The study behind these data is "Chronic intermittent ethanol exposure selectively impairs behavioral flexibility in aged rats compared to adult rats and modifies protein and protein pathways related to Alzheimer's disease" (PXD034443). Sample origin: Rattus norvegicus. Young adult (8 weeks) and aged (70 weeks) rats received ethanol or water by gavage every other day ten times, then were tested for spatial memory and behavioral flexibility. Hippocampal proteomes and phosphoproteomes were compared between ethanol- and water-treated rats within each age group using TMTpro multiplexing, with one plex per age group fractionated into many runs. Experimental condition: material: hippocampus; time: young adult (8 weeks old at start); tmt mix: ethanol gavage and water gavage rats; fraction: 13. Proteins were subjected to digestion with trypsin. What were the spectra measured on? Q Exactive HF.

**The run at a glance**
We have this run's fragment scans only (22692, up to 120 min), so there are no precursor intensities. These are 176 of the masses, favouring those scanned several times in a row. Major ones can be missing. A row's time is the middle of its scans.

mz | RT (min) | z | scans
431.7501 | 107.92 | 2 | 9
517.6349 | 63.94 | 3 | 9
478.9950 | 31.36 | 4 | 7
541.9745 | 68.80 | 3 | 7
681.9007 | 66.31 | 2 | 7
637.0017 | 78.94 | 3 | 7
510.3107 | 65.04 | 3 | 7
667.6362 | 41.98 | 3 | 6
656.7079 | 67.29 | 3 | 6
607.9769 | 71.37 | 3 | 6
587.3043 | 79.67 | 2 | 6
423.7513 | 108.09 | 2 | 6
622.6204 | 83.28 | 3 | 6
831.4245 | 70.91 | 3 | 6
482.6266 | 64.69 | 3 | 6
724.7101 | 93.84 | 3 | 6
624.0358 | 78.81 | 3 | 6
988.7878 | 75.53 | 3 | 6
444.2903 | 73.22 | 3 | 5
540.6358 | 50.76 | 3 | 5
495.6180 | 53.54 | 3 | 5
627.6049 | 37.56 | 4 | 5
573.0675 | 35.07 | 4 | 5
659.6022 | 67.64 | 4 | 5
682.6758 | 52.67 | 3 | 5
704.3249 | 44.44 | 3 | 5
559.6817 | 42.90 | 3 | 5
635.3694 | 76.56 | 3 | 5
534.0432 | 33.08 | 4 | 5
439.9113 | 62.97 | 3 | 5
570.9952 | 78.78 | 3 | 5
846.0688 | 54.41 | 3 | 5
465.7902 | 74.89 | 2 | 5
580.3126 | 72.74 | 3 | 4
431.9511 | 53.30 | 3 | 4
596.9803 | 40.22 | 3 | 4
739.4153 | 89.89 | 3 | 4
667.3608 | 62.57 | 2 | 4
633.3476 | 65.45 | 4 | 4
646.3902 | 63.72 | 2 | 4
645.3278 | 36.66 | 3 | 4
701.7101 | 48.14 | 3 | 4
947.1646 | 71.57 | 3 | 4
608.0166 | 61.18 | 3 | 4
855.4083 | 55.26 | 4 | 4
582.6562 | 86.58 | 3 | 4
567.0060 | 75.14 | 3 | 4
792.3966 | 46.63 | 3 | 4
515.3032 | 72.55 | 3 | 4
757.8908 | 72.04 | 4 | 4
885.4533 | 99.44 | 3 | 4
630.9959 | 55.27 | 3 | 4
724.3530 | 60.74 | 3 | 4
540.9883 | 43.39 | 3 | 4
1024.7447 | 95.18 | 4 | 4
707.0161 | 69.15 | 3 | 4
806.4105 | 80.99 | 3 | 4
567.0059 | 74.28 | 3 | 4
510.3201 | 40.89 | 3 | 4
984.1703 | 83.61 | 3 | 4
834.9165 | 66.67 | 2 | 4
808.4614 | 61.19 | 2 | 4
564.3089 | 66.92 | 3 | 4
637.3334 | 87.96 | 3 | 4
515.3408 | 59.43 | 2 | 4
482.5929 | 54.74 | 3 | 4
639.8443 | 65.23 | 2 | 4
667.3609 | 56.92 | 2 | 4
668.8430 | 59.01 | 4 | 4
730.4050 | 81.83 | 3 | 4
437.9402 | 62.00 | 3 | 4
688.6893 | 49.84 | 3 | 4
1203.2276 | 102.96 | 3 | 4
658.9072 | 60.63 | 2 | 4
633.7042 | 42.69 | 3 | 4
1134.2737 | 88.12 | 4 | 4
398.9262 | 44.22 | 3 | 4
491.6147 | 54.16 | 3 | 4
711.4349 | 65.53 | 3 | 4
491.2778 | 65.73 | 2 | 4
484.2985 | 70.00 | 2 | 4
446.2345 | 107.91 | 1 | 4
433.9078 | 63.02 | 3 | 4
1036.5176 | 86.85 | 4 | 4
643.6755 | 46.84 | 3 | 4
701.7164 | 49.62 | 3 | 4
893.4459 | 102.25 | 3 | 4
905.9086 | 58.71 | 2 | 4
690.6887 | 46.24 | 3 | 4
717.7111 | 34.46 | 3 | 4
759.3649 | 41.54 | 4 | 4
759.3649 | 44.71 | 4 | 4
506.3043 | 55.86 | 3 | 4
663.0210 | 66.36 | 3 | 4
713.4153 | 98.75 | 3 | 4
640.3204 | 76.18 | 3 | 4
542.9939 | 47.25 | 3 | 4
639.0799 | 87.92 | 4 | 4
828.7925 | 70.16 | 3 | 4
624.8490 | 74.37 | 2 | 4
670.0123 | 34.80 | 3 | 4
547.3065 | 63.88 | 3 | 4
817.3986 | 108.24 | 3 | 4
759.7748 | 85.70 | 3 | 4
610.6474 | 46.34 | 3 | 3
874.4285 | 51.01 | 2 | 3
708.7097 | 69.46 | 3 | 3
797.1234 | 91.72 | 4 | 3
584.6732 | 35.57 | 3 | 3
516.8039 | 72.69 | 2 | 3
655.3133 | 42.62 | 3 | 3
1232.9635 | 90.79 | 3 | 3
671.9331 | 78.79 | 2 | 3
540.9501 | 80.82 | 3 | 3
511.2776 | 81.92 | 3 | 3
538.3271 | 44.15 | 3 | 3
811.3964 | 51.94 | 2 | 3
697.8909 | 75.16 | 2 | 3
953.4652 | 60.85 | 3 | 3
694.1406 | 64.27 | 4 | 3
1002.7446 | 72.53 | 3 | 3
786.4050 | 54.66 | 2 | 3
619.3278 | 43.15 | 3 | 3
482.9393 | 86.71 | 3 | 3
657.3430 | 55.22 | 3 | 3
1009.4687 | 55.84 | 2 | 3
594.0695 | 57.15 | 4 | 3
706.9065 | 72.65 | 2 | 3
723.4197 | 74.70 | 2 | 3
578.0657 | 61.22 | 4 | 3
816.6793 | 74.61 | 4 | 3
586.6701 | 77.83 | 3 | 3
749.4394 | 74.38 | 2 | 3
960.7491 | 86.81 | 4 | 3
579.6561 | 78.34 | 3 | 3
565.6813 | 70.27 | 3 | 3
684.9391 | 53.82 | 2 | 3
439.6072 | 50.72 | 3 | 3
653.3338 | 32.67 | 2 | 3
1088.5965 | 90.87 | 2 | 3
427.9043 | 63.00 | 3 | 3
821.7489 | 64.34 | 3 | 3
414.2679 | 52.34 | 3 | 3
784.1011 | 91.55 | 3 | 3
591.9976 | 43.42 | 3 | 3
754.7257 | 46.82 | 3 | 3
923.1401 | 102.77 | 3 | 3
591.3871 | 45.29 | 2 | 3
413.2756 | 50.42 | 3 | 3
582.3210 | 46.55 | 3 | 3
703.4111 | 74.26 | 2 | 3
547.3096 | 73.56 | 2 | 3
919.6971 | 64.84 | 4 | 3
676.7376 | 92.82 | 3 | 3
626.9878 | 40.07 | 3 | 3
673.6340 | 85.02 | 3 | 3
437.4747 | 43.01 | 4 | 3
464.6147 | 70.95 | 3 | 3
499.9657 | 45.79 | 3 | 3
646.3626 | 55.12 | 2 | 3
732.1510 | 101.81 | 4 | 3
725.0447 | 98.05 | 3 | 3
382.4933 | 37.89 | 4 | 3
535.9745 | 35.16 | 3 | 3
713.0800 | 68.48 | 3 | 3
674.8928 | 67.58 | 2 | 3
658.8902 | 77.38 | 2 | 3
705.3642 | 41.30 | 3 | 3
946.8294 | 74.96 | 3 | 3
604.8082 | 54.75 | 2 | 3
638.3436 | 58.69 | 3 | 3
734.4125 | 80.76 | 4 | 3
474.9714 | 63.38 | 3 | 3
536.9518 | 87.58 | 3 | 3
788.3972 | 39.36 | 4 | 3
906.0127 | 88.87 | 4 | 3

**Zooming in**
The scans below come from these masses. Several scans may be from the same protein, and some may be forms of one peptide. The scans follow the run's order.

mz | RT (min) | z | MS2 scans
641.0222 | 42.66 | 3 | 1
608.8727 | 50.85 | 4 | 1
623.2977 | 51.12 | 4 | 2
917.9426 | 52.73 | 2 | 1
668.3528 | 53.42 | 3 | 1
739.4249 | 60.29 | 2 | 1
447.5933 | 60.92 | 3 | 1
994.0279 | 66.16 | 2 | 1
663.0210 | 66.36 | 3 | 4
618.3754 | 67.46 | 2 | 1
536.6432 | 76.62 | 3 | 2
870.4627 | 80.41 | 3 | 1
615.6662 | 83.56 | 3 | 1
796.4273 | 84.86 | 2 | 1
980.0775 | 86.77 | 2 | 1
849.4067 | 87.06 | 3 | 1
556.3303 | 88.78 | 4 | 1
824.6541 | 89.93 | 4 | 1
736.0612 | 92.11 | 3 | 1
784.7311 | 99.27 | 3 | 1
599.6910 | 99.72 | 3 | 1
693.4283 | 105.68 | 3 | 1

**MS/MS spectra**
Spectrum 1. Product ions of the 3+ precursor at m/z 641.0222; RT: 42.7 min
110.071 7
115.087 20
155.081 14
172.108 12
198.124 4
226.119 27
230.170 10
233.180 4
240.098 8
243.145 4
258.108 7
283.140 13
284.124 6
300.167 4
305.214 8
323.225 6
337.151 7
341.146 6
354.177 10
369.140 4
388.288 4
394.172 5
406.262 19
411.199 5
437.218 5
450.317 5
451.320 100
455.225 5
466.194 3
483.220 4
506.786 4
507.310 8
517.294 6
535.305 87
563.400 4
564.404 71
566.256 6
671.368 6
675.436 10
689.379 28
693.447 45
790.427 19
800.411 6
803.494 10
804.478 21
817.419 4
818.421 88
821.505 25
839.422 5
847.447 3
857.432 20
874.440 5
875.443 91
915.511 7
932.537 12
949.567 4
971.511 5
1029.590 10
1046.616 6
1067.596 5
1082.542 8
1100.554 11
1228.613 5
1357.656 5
Peptide candidates:
  (tmtpro)-TEPGEGPQQEIK(tmtpro), secure, 99%
Matched peaks: 451.320 = y1, 564.404 = y2, 693.447 = y3, 821.505 = y4, 949.567 = y5, 1046.616 = y6, 406.262 = b1, 535.305 = b2, 689.379 = b4, 818.421 = b5, 875.443 = b6, 1100.554 = b8, 1228.613 = b9, 1357.656 = b10, 675.436 = y3-18, 803.494 = y4-18, 804.478 = y4-17, 932.537 = y5-17, 1029.590 = y6-17, 517.294 = b2-18, 671.368 = b4-18, 800.411 = b5-18, 857.432 = b6-18, 1082.542 = b8-18, 507.310 = a2, 790.427 = a5, 847.447 = a6, 155.081 = internal PG, 198.124 = internal PQ-28, 226.119 = internal PQ, 240.098 = internal QE-18, 258.108 = internal QE, 283.140 = internal GPQ, 284.124 = internal EPG, 341.146 = internal PGEG, 354.177 = internal PQQ, 411.199 = internal GPQQ, 483.220 = internal PQQE, 566.256 = internal PGEGPQ, 305.214 = tag ion

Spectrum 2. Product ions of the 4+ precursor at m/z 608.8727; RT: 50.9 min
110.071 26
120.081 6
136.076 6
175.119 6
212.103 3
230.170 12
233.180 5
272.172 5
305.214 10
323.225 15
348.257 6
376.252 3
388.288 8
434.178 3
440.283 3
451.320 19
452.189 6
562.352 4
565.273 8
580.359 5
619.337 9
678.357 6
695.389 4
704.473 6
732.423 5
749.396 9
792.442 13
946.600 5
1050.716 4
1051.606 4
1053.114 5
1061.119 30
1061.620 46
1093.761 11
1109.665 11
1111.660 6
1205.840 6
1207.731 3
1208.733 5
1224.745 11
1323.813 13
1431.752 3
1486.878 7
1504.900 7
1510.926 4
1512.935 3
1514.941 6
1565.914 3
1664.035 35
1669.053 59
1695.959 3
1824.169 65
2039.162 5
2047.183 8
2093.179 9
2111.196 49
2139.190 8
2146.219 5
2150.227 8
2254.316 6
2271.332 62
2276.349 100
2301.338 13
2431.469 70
Peptide candidates:
  (tmtpro)-K(tmtpro)ESGTLVYIEK(tmtpro)PR, probable, 90%
Matched peaks: 175.119 = y1, 272.172 = y2, 704.473 = y3, 946.600 = y5, 1109.665 = y6, 1208.733 = y7, 1695.959 = y12, 1111.660 = b5, 1224.745 = b6, 1323.813 = b7, 1486.878 = b8, 136.076 = Y immonium, 305.214 = tag ion

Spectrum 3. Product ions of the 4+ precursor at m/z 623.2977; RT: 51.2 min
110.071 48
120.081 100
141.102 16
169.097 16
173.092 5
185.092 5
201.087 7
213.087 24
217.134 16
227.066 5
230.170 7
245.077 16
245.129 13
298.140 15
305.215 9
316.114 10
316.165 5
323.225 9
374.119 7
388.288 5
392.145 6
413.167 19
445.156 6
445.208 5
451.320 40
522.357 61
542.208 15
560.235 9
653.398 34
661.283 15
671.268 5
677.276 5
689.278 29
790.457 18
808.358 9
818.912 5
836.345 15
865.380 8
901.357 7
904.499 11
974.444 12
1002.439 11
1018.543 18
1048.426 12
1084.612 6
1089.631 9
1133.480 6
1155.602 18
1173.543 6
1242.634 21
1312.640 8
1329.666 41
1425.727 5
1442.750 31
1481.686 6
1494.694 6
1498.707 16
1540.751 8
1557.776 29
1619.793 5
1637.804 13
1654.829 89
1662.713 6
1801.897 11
Peptide candidates:
  FPAEDEFPDLSSHNNHMAK(tmtpro), secure, 99%
Matched peaks: 451.320 = y1, 522.357 = y2, 653.398 = y3, 790.457 = y4, 904.499 = y5, 1018.543 = y6, 1155.602 = y7, 1242.634 = y8, 1329.666 = y9, 1442.750 = y10, 1557.776 = y11, 1654.829 = y12, 1801.897 = y13, 245.129 = b2, 316.165 = b3, 445.208 = b4, 560.235 = b5, 689.278 = b6, 836.345 = b7, 1048.426 = b9, 1312.640 = y9-17, 1425.727 = y10-17, 1540.751 = y11-17, 1637.804 = y12-17, 818.912 = y12-18^2+, 671.268 = b6-18, 217.134 = a2, 661.283 = a6, 141.102 = internal PA-28, 169.097 = internal PA, 173.092 = internal AE-28, 185.092 = internal PD-28, 201.087 = internal AE, 213.087 = internal PD, 227.066 = internal ED-18, 245.077 = internal ED, 298.140 = internal PAE, 316.114 = internal AED, 374.119 = internal EDE, 392.145 = internal DEF, 413.167 = internal PAED, 445.156 = internal AEDE, 542.208 = internal PAEDE, 110.071 = H immonium, 120.081 = F immonium, 305.215 = tag ion

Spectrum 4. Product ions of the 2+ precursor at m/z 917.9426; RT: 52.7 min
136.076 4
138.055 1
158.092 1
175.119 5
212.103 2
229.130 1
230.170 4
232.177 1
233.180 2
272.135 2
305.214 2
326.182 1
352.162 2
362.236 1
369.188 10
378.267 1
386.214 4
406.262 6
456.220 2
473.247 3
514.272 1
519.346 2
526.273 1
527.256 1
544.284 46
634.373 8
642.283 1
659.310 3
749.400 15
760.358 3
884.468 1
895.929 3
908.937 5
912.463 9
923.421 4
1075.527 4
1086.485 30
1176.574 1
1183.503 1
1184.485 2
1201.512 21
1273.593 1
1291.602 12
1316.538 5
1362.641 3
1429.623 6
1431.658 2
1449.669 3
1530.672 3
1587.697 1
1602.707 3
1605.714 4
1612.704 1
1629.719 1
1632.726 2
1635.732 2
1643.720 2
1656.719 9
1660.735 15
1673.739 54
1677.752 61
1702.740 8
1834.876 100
Peptide candidates:
  (tmtpro)-TLDDYYTDASPNR, secure, 99%
Matched peaks: 175.119 = y1, 386.214 = y3, 473.247 = y4, 544.284 = y5, 659.310 = y6, 760.358 = y7, 923.421 = y8, 1086.485 = y9, 1201.512 = y10, 1316.538 = y11, 1429.623 = y12, 406.262 = b1, 519.346 = b2, 634.373 = b3, 749.400 = b4, 912.463 = b5, 1075.527 = b6, 1176.574 = b7, 1291.602 = b8, 1362.641 = b9, 1449.669 = b10, 158.092 = y1-17, 272.135 = y2-17, 369.188 = y3-17, 456.220 = y4-17, 526.273 = y5-18, 527.256 = y5-17, 642.283 = y6-17, 1183.503 = y10-18, 1184.485 = y10-17, 1273.593 = b8-18, 1431.658 = b10-18, 378.267 = a1, 884.468 = a5, 908.937 = precursor-18^2+, 1834.876 = precursor, 212.103 = internal PN, 136.076 = Y immonium, 305.214 = tag ion

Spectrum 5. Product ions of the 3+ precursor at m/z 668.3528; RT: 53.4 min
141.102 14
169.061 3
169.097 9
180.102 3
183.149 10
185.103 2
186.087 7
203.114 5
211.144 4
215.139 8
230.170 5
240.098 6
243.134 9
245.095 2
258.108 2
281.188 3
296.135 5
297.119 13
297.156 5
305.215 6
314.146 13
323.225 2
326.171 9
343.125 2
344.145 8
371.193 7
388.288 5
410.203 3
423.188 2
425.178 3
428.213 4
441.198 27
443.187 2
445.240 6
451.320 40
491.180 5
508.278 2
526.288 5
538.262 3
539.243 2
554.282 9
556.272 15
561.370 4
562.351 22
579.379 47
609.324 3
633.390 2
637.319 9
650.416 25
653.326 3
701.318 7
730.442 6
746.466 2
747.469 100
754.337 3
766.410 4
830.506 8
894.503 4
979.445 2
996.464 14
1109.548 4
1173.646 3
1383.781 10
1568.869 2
Peptide candidates:
  LEQGQPIDDLM(ox)PAQK(tmtpro), secure, 99%
Matched peaks: 451.320 = y1, 579.379 = y2, 650.416 = y3, 747.469 = y4, 894.503 = y5, 243.134 = b2, 371.193 = b3, 428.213 = b4, 556.272 = b5, 653.326 = b6, 766.410 = b7, 996.464 = b9, 1109.548 = b10, 561.370 = y2-18, 562.351 = y2-17, 633.390 = y3-17, 730.442 = y4-17, 830.506 = y5-64, 1173.646 = y8-64, 1383.781 = y10-64, 1568.869 = y12-64, 410.203 = b4-18, 538.262 = b5-18, 539.243 = b5-17, 979.445 = b9-17, 215.139 = a2, 141.102 = internal PA-28, 169.097 = internal PA, 183.149 = internal PI-28, 186.087 = internal QG, 211.144 = internal PI, 240.098 = internal EQ-18, 245.095 = internal M(ox)P, 258.108 = internal EQ, 297.156 = internal PAQ, 314.146 = internal QGQ, 326.171 = internal PID, 344.145 = internal IDD, 441.198 = internal PIDD, 443.187 = internal EQGQ, 491.180 = internal DDLM(ox), 554.282 = internal PIDDL, 701.318 = internal PIDDLM(ox), 305.215 = tag ion

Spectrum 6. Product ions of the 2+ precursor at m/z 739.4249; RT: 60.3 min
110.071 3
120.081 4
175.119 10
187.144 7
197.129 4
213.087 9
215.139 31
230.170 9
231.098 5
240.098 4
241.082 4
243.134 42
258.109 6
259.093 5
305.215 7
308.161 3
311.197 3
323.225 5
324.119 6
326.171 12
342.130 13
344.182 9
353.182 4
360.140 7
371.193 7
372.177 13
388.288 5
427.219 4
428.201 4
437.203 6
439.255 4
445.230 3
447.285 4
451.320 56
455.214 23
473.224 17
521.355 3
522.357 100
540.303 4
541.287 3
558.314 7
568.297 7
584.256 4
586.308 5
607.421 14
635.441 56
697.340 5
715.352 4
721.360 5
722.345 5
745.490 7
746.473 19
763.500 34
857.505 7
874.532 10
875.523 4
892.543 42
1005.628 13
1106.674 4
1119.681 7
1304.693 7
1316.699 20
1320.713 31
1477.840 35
Peptide candidates:
  LEETIEQLAK(tmtpro), probable, 90%
  LEETLEQLAK(tmtpro), outside chance, 10%
Matched peaks (first sequence): 451.320 = y1, 522.357 = y2, 635.441 = y3, 763.500 = y4, 892.543 = y5, 1005.628 = y6, 1106.674 = y7, 243.134 = b2, 372.177 = b3, 473.224 = b4, 586.308 = b5, 715.352 = b6, 745.490 = y4-18, 746.473 = y4-17, 874.532 = y5-18, 875.523 = y5-17, 455.214 = b4-18, 568.297 = b5-18, 697.340 = b6-18, 215.139 = a2, 344.182 = a3, 445.230 = a4, 558.314 = a5, 1477.840 = precursor, 213.087 = internal ET-18, 231.098 = internal ET, 240.098 = internal EQ-18, 241.082 = internal EE-18, 258.109 = internal EQ, 259.093 = internal EE, 342.130 = internal EET-18, 353.182 = internal IEQ-18, 360.140 = internal EET, 371.193 = internal IEQ, 305.215 = tag ion

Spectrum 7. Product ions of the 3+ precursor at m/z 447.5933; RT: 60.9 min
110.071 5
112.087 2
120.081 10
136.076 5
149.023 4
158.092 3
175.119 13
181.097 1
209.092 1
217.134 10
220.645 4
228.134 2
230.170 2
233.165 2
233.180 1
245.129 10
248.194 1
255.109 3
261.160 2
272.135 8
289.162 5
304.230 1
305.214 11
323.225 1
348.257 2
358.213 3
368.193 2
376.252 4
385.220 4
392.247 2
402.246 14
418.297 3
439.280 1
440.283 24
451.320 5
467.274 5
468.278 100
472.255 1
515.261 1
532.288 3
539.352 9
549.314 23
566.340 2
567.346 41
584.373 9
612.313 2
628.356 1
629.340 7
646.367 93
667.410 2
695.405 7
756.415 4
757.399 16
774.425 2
Peptide candidates:
  (tmtpro)-YVQPFLNR, secure, 99%
Matched peaks: 175.119 = y1, 289.162 = y2, 402.246 = y3, 549.314 = y4, 646.367 = y5, 774.425 = y6, 468.278 = b1, 567.346 = b2, 695.405 = b3, 158.092 = y1-17, 272.135 = y2-17, 385.220 = y3-17, 532.288 = y4-17, 629.340 = y5-17, 757.399 = y6-17, 440.283 = a1, 539.352 = a2, 667.410 = a3, 217.134 = internal PF-28, 228.134 = internal VQ, 233.165 = internal FL-28, 245.129 = internal PF, 261.160 = internal FL, 358.213 = internal PFL, 472.255 = internal VQPF, 112.087 = R-17 immonium, 120.081 = F immonium, 136.076 = Y immonium, 305.214 = tag ion

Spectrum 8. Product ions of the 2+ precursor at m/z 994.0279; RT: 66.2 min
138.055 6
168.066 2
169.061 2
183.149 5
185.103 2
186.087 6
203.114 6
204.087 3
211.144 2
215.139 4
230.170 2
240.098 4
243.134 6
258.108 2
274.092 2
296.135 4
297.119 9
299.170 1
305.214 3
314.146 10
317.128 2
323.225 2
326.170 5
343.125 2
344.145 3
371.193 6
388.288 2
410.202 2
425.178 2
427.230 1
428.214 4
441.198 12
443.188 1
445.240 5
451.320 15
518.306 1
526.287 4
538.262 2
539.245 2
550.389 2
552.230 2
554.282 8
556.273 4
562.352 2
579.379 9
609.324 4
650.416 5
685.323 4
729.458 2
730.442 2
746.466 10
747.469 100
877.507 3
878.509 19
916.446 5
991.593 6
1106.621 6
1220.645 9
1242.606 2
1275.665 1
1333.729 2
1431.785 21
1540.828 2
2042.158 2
Compared with scan 5, this peptide measures about 16.00 Da lighter. The peaks in common include that scan's b2, b3, b4, b5, y1, y2, y3 and y4. Shifted by that mass: scan 5's y5 to 878.509.
Peptide candidates:
  LEQGQPIDDLMPAQK(tmtpro), secure, 99%
Matched peaks: 451.320 = y1, 579.379 = y2, 650.416 = y3, 747.469 = y4, 878.509 = y5, 991.593 = y6, 1106.621 = y7, 1431.785 = y10, 243.134 = b2, 371.193 = b3, 428.214 = b4, 556.273 = b5, 562.352 = y2-17, 729.458 = y4-18, 730.442 = y4-17, 410.202 = b4-18, 538.262 = b5-18, 539.245 = b5-17, 215.139 = a2, 183.149 = internal PI-28, 186.087 = internal QG, 211.144 = internal PI, 240.098 = internal EQ-18, 258.108 = internal EQ, 314.146 = internal QGQ, 326.170 = internal PID, 344.145 = internal IDD, 441.198 = internal PIDD, 443.188 = internal EQGQ, 554.282 = internal PIDDL, 685.323 = internal PIDDLM, 305.214 = tag ion

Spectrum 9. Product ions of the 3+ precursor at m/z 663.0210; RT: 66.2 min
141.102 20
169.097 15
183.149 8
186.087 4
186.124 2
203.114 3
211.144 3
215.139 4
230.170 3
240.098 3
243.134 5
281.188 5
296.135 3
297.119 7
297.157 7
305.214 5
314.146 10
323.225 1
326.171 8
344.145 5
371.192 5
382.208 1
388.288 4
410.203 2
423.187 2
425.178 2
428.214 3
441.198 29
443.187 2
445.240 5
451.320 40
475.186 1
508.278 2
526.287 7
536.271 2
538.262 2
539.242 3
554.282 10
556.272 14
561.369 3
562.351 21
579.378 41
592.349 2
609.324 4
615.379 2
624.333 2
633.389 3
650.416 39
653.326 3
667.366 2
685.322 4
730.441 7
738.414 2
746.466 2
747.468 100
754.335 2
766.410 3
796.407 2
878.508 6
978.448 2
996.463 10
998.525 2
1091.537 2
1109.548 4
The same neutral mass as scan 8, in a different charge state and at about the same time. The peaks in common include that scan's b3, b4, b5, y1, y2, y3, y4 and y5.
Peptide candidates:
  LEQGQPIDDLMPAQK(tmtpro), secure, 99%
Matched peaks: 451.320 = y1, 579.378 = y2, 650.416 = y3, 747.468 = y4, 878.508 = y5, 243.134 = b2, 371.192 = b3, 428.214 = b4, 556.272 = b5, 653.326 = b6, 766.410 = b7, 996.463 = b9, 1109.548 = b10, 561.369 = y2-18, 562.351 = y2-17, 633.389 = y3-17, 730.441 = y4-17, 410.203 = b4-18, 538.262 = b5-18, 539.242 = b5-17, 978.448 = b9-18, 1091.537 = b10-18, 215.139 = a2, 738.414 = a7, 141.102 = internal PA-28, 169.097 = internal PA, 183.149 = internal PI-28, 186.087 = internal QG, 211.144 = internal PI, 297.157 = internal PAQ, 314.146 = internal QGQ, 326.171 = internal PID, 344.145 = internal IDD, 441.198 = internal PIDD, 443.187 = internal EQGQ, 475.186 = internal DDLM, 554.282 = internal PIDDL, 685.322 = internal PIDDLM, 305.214 = tag ion

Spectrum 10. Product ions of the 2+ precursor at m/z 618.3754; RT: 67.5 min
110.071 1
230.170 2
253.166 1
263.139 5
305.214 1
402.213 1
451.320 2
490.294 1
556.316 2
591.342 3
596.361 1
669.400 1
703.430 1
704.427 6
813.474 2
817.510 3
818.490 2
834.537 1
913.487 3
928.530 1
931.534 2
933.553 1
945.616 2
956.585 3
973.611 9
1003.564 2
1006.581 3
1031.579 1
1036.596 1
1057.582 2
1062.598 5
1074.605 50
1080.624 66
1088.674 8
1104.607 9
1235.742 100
Peptide candidates:
  (tmtpro)-GQTLLRPF, favoured, 80%
Matched peaks: 263.139 = y2, 490.294 = b2, 591.342 = b3, 704.427 = b4, 817.510 = b5, 973.611 = b6, 402.213 = y3-17, 956.585 = b6-17, 945.616 = a6, 1235.742 = precursor, 305.214 = tag ion

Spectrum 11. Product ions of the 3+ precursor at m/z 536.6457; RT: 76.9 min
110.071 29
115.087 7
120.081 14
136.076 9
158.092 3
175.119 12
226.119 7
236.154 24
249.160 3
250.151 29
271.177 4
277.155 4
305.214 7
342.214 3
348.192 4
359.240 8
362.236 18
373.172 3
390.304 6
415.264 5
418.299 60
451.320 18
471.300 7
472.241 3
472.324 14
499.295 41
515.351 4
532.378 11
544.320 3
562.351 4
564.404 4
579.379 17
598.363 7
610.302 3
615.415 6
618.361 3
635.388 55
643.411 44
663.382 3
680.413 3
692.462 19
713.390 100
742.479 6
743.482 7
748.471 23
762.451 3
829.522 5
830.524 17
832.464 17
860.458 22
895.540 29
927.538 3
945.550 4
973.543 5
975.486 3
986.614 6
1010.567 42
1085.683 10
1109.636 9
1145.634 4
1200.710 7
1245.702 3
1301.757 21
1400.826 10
Peptide candidates:
  (tmtpro)-GHVDFIYLALR, secure, 99%
Matched peaks: 175.119 = y1, 359.240 = y3, 472.324 = y4, 635.388 = y5, 748.471 = y6, 895.540 = y7, 1010.567 = y8, 1109.636 = y9, 362.236 = b1, 499.295 = b2, 250.151 = b2^2+, 598.363 = b3, 713.390 = b4, 860.458 = b5, 973.543 = b6, 158.092 = y1-17, 271.177 = y2-17, 342.214 = y3-17, 618.361 = y5-17, 348.192 = b4-18^2+, 471.300 = a2, 832.464 = a5, 945.550 = a6, 249.160 = internal IY-28, 277.155 = internal IY, 110.071 = H immonium, 120.081 = F immonium, 136.076 = Y immonium, 305.214 = tag ion
Further peaks fit a co-eluting peptide: (tmtpro)-LPQVVTDVGVHLQK(tmtpro) (4+), giving 451.320 = y1, 515.351 = b2, 579.379 = y2, 643.411 = b3, 692.462 = y3, 742.479 = b4, 829.522 = y4

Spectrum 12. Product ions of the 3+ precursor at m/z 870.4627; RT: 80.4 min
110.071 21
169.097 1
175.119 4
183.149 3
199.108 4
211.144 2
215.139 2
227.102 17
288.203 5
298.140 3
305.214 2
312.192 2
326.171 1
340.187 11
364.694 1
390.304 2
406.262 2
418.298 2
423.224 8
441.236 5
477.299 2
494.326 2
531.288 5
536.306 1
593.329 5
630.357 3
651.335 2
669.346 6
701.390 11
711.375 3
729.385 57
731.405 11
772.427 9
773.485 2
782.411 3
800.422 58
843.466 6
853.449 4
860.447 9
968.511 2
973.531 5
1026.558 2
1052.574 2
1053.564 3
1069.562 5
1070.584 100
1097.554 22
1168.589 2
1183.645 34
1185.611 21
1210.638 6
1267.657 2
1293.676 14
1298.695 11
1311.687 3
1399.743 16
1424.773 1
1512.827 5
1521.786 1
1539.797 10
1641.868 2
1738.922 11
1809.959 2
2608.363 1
Peptide candidates:
  (tmtpro)-TADHAAPEITLDPLETVGGEIR, secure, 99%
Matched peaks: 175.119 = y1, 288.203 = y2, 531.288 = y5, 630.357 = y6, 731.405 = y7, 860.447 = y8, 973.531 = y9, 1070.584 = y10, 1185.611 = y11, 1298.695 = y12, 1399.743 = y13, 1512.827 = y14, 1641.868 = y15, 1738.922 = y16, 1809.959 = y17, 406.262 = b1, 477.299 = b2, 729.385 = b4, 800.422 = b5, 968.511 = b7, 1097.554 = b8, 1210.638 = b9, 1311.687 = b10, 1424.773 = b11, 1539.797 = b12, 1052.574 = y10-18, 1053.564 = y10-17, 1168.589 = y11-17, 711.375 = b4-18, 782.411 = b5-18, 853.449 = b6-18, 1293.676 = b10-18, 1521.786 = b12-18, 701.390 = a4, 772.427 = a5, 1069.562 = a8, 169.097 = internal AP, 183.149 = internal PL-28, 199.108 = internal PE-28, 211.144 = internal PL, 215.139 = internal IT, 227.102 = internal PE, 298.140 = internal APE, 326.171 = internal LDP, 340.187 = internal PEI, 441.236 = internal PEIT, 669.346 = internal PEITLD, 110.071 = H immonium, 305.214 = tag ion

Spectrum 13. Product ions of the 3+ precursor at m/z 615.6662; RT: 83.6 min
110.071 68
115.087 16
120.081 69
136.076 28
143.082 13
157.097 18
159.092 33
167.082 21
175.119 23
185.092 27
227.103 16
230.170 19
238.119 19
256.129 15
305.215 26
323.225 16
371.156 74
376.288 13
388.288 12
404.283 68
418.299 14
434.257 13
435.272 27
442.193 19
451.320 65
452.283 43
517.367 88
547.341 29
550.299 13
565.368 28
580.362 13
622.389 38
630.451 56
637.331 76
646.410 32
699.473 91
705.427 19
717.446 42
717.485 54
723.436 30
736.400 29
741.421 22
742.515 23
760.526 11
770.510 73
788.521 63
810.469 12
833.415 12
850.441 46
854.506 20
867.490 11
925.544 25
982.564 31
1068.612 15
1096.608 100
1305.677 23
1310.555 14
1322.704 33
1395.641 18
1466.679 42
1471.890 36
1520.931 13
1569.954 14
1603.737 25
Peptide candidates:
  (tmtpro)-FLGTSGQNVSDIFR, secure, 99%
Matched peaks: 175.119 = y1, 435.272 = y3, 550.299 = y4, 637.331 = y5, 736.400 = y6, 850.441 = y7, 452.283 = b1, 565.368 = b2, 622.389 = b3, 723.436 = b4, 810.469 = b5, 867.490 = b6, 833.415 = y7-17, 705.427 = b4-18, 120.081 = F immonium, 305.215 = tag ion

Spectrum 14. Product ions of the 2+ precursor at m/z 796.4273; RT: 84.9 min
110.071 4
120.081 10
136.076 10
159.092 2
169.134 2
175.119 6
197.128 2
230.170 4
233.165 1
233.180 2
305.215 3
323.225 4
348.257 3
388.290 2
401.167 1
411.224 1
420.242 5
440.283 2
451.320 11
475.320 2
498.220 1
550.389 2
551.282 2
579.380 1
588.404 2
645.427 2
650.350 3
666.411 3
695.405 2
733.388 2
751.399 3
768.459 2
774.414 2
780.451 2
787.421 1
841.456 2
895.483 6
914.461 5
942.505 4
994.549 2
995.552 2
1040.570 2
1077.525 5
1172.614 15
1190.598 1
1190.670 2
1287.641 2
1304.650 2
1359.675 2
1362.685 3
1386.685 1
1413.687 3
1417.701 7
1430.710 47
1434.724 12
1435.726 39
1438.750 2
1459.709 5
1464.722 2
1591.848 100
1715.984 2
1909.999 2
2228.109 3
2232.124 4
Peptide candidates:
  (tmtpro)-DMVTYYLNLR, secure, 99%
Matched peaks: 175.119 = y1, 841.456 = y6, 942.505 = y7, 1172.614 = y9, 420.242 = b1, 551.282 = b2, 650.350 = b3, 751.399 = b4, 914.461 = b5, 1077.525 = b6, 1190.598 = b7, 1304.650 = b8, 733.388 = b4-18, 787.421 = precursor-18^2+, 1591.848 = precursor, 136.076 = Y immonium, 305.215 = tag ion

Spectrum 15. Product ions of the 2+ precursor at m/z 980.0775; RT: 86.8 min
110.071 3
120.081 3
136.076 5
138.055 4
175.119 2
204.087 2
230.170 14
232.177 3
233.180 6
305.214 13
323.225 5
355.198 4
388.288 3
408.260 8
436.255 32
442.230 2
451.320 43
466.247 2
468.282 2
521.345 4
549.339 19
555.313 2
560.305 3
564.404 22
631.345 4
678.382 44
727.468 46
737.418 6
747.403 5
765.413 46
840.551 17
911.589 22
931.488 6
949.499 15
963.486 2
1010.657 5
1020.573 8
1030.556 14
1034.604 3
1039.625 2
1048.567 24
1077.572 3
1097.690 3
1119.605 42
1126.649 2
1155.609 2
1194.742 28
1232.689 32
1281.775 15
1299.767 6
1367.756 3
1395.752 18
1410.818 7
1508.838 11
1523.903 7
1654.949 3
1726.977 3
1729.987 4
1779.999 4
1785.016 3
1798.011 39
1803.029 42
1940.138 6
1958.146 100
Peptide candidates:
  (tmtpro)-MLESPSVAIYIK(tmtpro), secure, 99%
Matched peaks: 451.320 = y1, 564.404 = y2, 727.468 = y3, 840.551 = y4, 911.589 = y5, 1010.657 = y6, 1097.690 = y7, 1194.742 = y8, 1281.775 = y9, 1410.818 = y10, 1523.903 = y11, 436.255 = b1, 549.339 = b2, 678.382 = b3, 765.413 = b4, 949.499 = b6, 1048.567 = b7, 1119.605 = b8, 1232.689 = b9, 1395.752 = b10, 1508.838 = b11, 747.403 = b4-18, 931.488 = b6-18, 1030.556 = b7-18, 408.260 = a1, 521.345 = a2, 737.418 = a4, 1020.573 = a7, 1367.756 = a10, 355.198 = internal PSVA, 468.282 = internal PSVAI, 631.345 = internal PSVAIY, 136.076 = Y immonium, 305.214 = tag ion

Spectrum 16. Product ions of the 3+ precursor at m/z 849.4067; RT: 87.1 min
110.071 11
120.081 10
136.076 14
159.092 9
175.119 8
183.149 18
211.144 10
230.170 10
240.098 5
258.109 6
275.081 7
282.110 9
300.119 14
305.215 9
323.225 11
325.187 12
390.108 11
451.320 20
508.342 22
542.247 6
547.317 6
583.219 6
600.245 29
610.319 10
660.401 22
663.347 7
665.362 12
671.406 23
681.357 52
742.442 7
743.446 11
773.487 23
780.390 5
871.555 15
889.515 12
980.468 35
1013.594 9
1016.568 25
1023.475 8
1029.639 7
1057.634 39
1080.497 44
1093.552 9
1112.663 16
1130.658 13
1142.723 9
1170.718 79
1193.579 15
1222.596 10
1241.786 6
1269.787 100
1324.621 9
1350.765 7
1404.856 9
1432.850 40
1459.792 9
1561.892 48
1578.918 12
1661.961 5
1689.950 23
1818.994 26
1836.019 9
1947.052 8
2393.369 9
Peptide candidates:
  (tmtpro)-SMSAPSDLEMIGNEDLEFTR, secure, 99%
Matched peaks: 175.119 = y1, 665.362 = y5, 780.390 = y6, 1023.475 = y8, 1080.497 = y9, 1193.579 = y10, 1324.621 = y11, 610.319 = b3, 681.357 = b4, 980.468 = b7, 1093.552 = b8, 1222.596 = b9, 663.347 = b4-18, 282.110 = internal PSD-18, 300.119 = internal PSD, 542.247 = internal PSDLE, 120.081 = F immonium, 305.215 = tag ion
Further peaks fit a co-eluting peptide: (tmtpro)-GQGLLDQISNQASWAYGK(tmtpro) (3+), giving 451.320 = y1, 508.342 = y2, 547.317 = b3, 660.401 = b4, 671.406 = y3, 742.442 = y4, 773.487 = b5, 1016.568 = b7

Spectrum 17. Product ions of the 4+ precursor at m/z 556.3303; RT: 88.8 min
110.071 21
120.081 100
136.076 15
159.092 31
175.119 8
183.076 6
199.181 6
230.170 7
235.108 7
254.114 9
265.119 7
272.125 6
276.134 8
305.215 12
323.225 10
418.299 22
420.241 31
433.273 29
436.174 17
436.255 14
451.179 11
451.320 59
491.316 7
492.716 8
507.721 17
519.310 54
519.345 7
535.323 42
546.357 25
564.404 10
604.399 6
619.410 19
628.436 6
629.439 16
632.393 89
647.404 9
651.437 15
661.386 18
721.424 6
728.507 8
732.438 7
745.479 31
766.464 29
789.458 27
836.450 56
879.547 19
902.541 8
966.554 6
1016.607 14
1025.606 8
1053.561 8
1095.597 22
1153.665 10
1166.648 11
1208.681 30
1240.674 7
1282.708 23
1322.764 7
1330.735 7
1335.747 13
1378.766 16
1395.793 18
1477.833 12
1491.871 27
Peptide candidates:
  (tmtpro)-DVLLVTFNHLDSIK(tmtpro), secure, 99%
Matched peaks: 451.320 = y1, 564.404 = y2, 651.437 = y3, 766.464 = y4, 879.547 = y5, 1016.607 = y6, 1378.766 = y9, 1477.833 = y10, 420.241 = b1, 519.310 = b2, 632.393 = b3, 745.479 = b4, 491.316 = a2, 604.399 = a3, 110.071 = H immonium, 120.081 = F immonium, 305.215 = tag ion

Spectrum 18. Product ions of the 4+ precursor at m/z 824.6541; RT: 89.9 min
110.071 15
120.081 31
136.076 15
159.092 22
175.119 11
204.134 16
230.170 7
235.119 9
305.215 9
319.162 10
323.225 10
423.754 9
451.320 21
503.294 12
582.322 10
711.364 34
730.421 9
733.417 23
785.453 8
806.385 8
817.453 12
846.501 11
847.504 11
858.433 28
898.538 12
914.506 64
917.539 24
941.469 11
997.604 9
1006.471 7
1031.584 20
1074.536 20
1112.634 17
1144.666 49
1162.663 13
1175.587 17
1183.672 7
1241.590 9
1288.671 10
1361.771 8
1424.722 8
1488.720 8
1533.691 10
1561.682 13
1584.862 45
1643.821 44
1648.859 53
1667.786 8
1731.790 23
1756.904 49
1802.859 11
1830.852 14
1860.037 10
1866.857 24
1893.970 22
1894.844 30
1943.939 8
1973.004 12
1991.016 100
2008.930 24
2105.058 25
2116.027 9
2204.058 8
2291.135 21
Peptide candidates: none found

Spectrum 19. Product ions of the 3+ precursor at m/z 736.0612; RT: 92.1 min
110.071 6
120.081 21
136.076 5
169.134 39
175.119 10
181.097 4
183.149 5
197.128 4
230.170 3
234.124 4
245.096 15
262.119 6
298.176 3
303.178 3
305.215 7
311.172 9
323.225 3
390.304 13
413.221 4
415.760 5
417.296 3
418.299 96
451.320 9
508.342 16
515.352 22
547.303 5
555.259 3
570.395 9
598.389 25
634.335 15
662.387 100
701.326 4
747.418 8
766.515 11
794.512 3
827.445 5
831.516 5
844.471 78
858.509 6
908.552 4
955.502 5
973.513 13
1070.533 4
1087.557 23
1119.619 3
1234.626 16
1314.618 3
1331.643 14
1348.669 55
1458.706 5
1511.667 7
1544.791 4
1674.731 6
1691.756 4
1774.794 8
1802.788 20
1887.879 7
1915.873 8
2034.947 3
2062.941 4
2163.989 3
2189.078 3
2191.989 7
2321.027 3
Peptide candidates:
  (tmtpro)-IPM(ox)PVNFNEPLSMLQR, secure, 99%
Matched peaks: 175.119 = y1, 303.178 = y2, 547.303 = y4, 634.335 = y5, 747.418 = y6, 844.471 = y7, 973.513 = y8, 1087.557 = y9, 1234.626 = y10, 1348.669 = y11, 1544.791 = y13, 418.299 = b1, 515.352 = b2, 662.387 = b3, 858.509 = b5, 1119.619 = b7, 827.445 = y7-17, 955.502 = y8-18, 1070.533 = y9-17, 1331.643 = y11-17, 598.389 = b3-64, 794.512 = b5-64, 908.552 = b6-64, 390.304 = a1, 169.134 = internal PV-28, 197.128 = internal PV, 234.124 = internal NF-28, 245.096 = internal PM(ox), 262.119 = internal NF, 298.176 = internal PLS, 311.172 = internal PVN, 555.259 = internal PM(ox)PVN, 701.326 = internal PVNFNE, 120.081 = F immonium, 305.215 = tag ion

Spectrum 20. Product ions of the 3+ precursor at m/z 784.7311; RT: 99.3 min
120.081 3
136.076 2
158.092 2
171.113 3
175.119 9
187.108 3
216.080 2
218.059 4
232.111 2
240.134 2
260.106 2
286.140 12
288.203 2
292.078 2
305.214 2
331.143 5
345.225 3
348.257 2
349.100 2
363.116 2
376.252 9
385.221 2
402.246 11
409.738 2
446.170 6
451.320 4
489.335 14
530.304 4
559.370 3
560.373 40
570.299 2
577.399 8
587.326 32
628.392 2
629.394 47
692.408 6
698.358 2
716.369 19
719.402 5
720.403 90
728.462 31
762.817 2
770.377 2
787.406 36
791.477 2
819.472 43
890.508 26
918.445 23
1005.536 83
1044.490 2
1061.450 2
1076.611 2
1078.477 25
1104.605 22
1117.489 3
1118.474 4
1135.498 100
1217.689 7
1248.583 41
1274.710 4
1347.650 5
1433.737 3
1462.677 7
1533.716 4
Peptide candidates:
  (tmtpro)-ALAC(cam)VADVLGC(cam)MAEGQGGLR, secure, 99%
Matched peaks: 175.119 = y1, 288.203 = y2, 345.225 = y3, 402.246 = y4, 530.304 = y5, 587.326 = y6, 716.369 = y7, 787.406 = y8, 918.445 = y9, 1078.477 = y10, 1135.498 = y11, 1248.583 = y12, 1347.650 = y13, 1462.677 = y14, 1533.716 = y15, 376.252 = b1, 489.335 = b2, 560.373 = b3, 720.403 = b4, 819.472 = b5, 890.508 = b6, 1005.536 = b7, 1104.605 = b8, 1217.689 = b9, 1274.710 = b10, 158.092 = y1-17, 385.221 = y4-17, 570.299 = y6-17, 698.358 = y7-18, 770.377 = y8-17, 1061.450 = y10-17, 1117.489 = y11-18, 1118.474 = y11-17, 348.257 = a1, 692.408 = a4, 791.477 = a5, 1076.611 = a8, 171.113 = internal VA, 218.059 = internal GC(cam), 232.111 = internal C(cam)V-28, 260.106 = internal C(cam)V, 286.140 = internal VAD, 292.078 = internal C(cam)M, 331.143 = internal AC(cam)V, 349.100 = internal GC(cam)M, 363.116 = internal C(cam)MA, 446.170 = internal C(cam)VAD, 305.214 = tag ion

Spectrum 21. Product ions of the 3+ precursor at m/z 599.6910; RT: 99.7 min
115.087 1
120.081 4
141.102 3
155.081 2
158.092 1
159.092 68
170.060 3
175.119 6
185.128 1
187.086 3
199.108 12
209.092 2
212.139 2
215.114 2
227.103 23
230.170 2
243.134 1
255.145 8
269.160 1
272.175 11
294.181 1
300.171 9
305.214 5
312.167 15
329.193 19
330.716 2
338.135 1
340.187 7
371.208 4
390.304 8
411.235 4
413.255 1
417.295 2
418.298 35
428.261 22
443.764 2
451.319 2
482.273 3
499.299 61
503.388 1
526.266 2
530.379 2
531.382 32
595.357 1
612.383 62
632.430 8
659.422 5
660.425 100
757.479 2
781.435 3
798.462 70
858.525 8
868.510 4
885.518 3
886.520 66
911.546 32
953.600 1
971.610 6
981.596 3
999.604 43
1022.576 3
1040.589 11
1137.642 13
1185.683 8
Peptide candidates:
  (tmtpro)-ILEPELWLAVGPR, secure, 99%
Matched peaks: 175.119 = y1, 272.175 = y2, 329.193 = y3, 428.261 = y4, 499.299 = y5, 612.383 = y6, 798.462 = y7, 911.546 = y8, 1040.589 = y9, 1137.642 = y10, 418.298 = b1, 531.382 = b2, 660.425 = b3, 757.479 = b4, 886.520 = b5, 999.604 = b6, 1185.683 = b7, 158.092 = y1-17, 255.145 = y2-17, 312.167 = y3-17, 411.235 = y4-17, 482.273 = y5-17, 595.357 = y6-17, 781.435 = y7-17, 1022.576 = y9-18, 868.510 = b5-18, 981.596 = b6-18, 390.304 = a1, 503.388 = a2, 632.430 = a3, 858.525 = a5, 971.610 = a6, 155.081 = internal GP, 185.128 = internal LA, 199.108 = internal EP-28, 209.092 = internal EP-18, 227.103 = internal EP, 243.134 = internal LE, 300.171 = internal LW, 340.187 = internal LEP, 371.208 = internal WLA, 413.255 = internal LWL, 526.266 = internal PELW, 159.092 = W immonium, 305.214 = tag ion

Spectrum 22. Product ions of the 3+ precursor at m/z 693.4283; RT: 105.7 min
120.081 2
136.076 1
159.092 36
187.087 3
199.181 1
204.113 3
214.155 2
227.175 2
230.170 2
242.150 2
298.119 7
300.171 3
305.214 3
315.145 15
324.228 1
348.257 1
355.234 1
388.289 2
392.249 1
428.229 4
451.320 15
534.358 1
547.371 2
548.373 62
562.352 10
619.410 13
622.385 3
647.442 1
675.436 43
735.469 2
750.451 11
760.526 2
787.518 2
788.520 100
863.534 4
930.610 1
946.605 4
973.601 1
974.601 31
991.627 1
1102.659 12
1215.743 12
Peptide candidates:
  (tmtpro)-SGLLLWQLLMAPK(tmtpro), secure, 99%
Matched peaks: 451.320 = y1, 548.373 = y2, 619.410 = y3, 750.451 = y4, 863.534 = y5, 392.249 = b1, 562.352 = b3, 675.436 = b4, 788.520 = b5, 974.601 = b6, 1102.659 = b7, 1215.743 = b8, 534.358 = a3, 647.442 = a4, 760.526 = a5, 946.605 = a6, 199.181 = internal LL-28, 214.155 = internal QL-28, 227.175 = internal LL, 242.150 = internal QL, 300.171 = internal LW, 315.145 = internal WQ, 355.234 = internal QLL, 428.229 = internal LWQ, 159.092 = W immonium, 305.214 = tag ion

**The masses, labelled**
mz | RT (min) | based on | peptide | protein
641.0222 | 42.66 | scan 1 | (tmtpro)-TEPGEGPQQEIK(tmtpro) | Speg
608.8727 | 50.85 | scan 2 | (tmtpro)-K(tmtpro)ESGTLVYIEK(tmtpro)PR | Etl4
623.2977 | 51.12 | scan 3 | FPAEDEFPDLSSHNNHMAK(tmtpro) | Ckb
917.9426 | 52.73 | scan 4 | (tmtpro)-TLDDYYTDASPNR | Abhd3
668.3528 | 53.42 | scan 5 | LEQGQPIDDLM(ox)PAQK(tmtpro) | Ckb
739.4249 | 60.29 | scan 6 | LEETIEQLAK(tmtpro) | Osbp2
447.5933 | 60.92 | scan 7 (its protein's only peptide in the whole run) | (tmtpro)-YVQPFLNR | Pigs (rests on one peptide)
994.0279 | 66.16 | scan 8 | LEQGQPIDDLMPAQK(tmtpro) | Ckb
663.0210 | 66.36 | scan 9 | LEQGQPIDDLMPAQK(tmtpro) | Ckb
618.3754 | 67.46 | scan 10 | (tmtpro)-GQTLLRPF (uncertain) | Abhd3, if the peptide is right
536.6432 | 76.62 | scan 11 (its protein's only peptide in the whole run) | (tmtpro)-GHVDFIYLALR | Ecsit (rests on one peptide)
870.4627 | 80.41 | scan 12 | (tmtpro)-TADHAAPEITLDPLETVGGEIR | Hectd4
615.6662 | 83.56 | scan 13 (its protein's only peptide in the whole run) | (tmtpro)-FLGTSGQNVSDIFR | Pold2 (rests on one peptide)
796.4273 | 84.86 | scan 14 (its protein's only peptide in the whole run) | (tmtpro)-DMVTYYLNLR | Smpdl3b (rests on one peptide)
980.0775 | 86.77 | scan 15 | (tmtpro)-MLESPSVAIYIK(tmtpro) | Etl4
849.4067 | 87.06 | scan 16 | (tmtpro)-SMSAPSDLEMIGNEDLEFTR | Hectd4
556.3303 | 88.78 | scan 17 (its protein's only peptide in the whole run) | (tmtpro)-DVLLVTFNHLDSIK(tmtpro) | Oscp1 (rests on one peptide)
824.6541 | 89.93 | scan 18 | no label | -
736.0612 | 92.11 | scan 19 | (tmtpro)-IPM(ox)PVNFNEPLSMLQR | Osbp2
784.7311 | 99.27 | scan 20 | (tmtpro)-ALAC(cam)VADVLGC(cam)MAEGQGGLR | Fcsk
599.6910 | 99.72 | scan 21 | (tmtpro)-ILEPELWLAVGPR | Fcsk
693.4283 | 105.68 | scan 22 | (tmtpro)-SGLLLWQLLMAPK(tmtpro) | Hectd4

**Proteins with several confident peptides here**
- Scans 2 and 15: 2 peptides of Enhancer trap locus 4 (Etl4, A0A8I6GEH8). These scans cover residues 278-289 and 565-577 of its 1992 residues.
- Scans 3, 5, 8 and 9: 2 peptides of Creatine kinase B-type (Ckb, P07335). These scans cover residues 14-32 and 367-381 of its 381 residues.
- Scans 6 and 19: 2 peptides of Oxysterol-binding protein (Osbp2, D3ZHG4). These scans cover residues 385-394 and 574-589 of its 947 residues.
- Scans 12, 16 and 22: 3 peptides of HECT domain E3 ubiquitin protein ligase 4 (Hectd4, A0A8I5ZZM0). These scans cover residues 830-842, 1611-1630 and 4089-4110 of its 4506 residues.
- Scans 20 and 21: 2 peptides of Fucose kinase (Fcsk, A0ABK0LNN2). These scans cover residues 655-674 and 804-816 of its 1139 residues.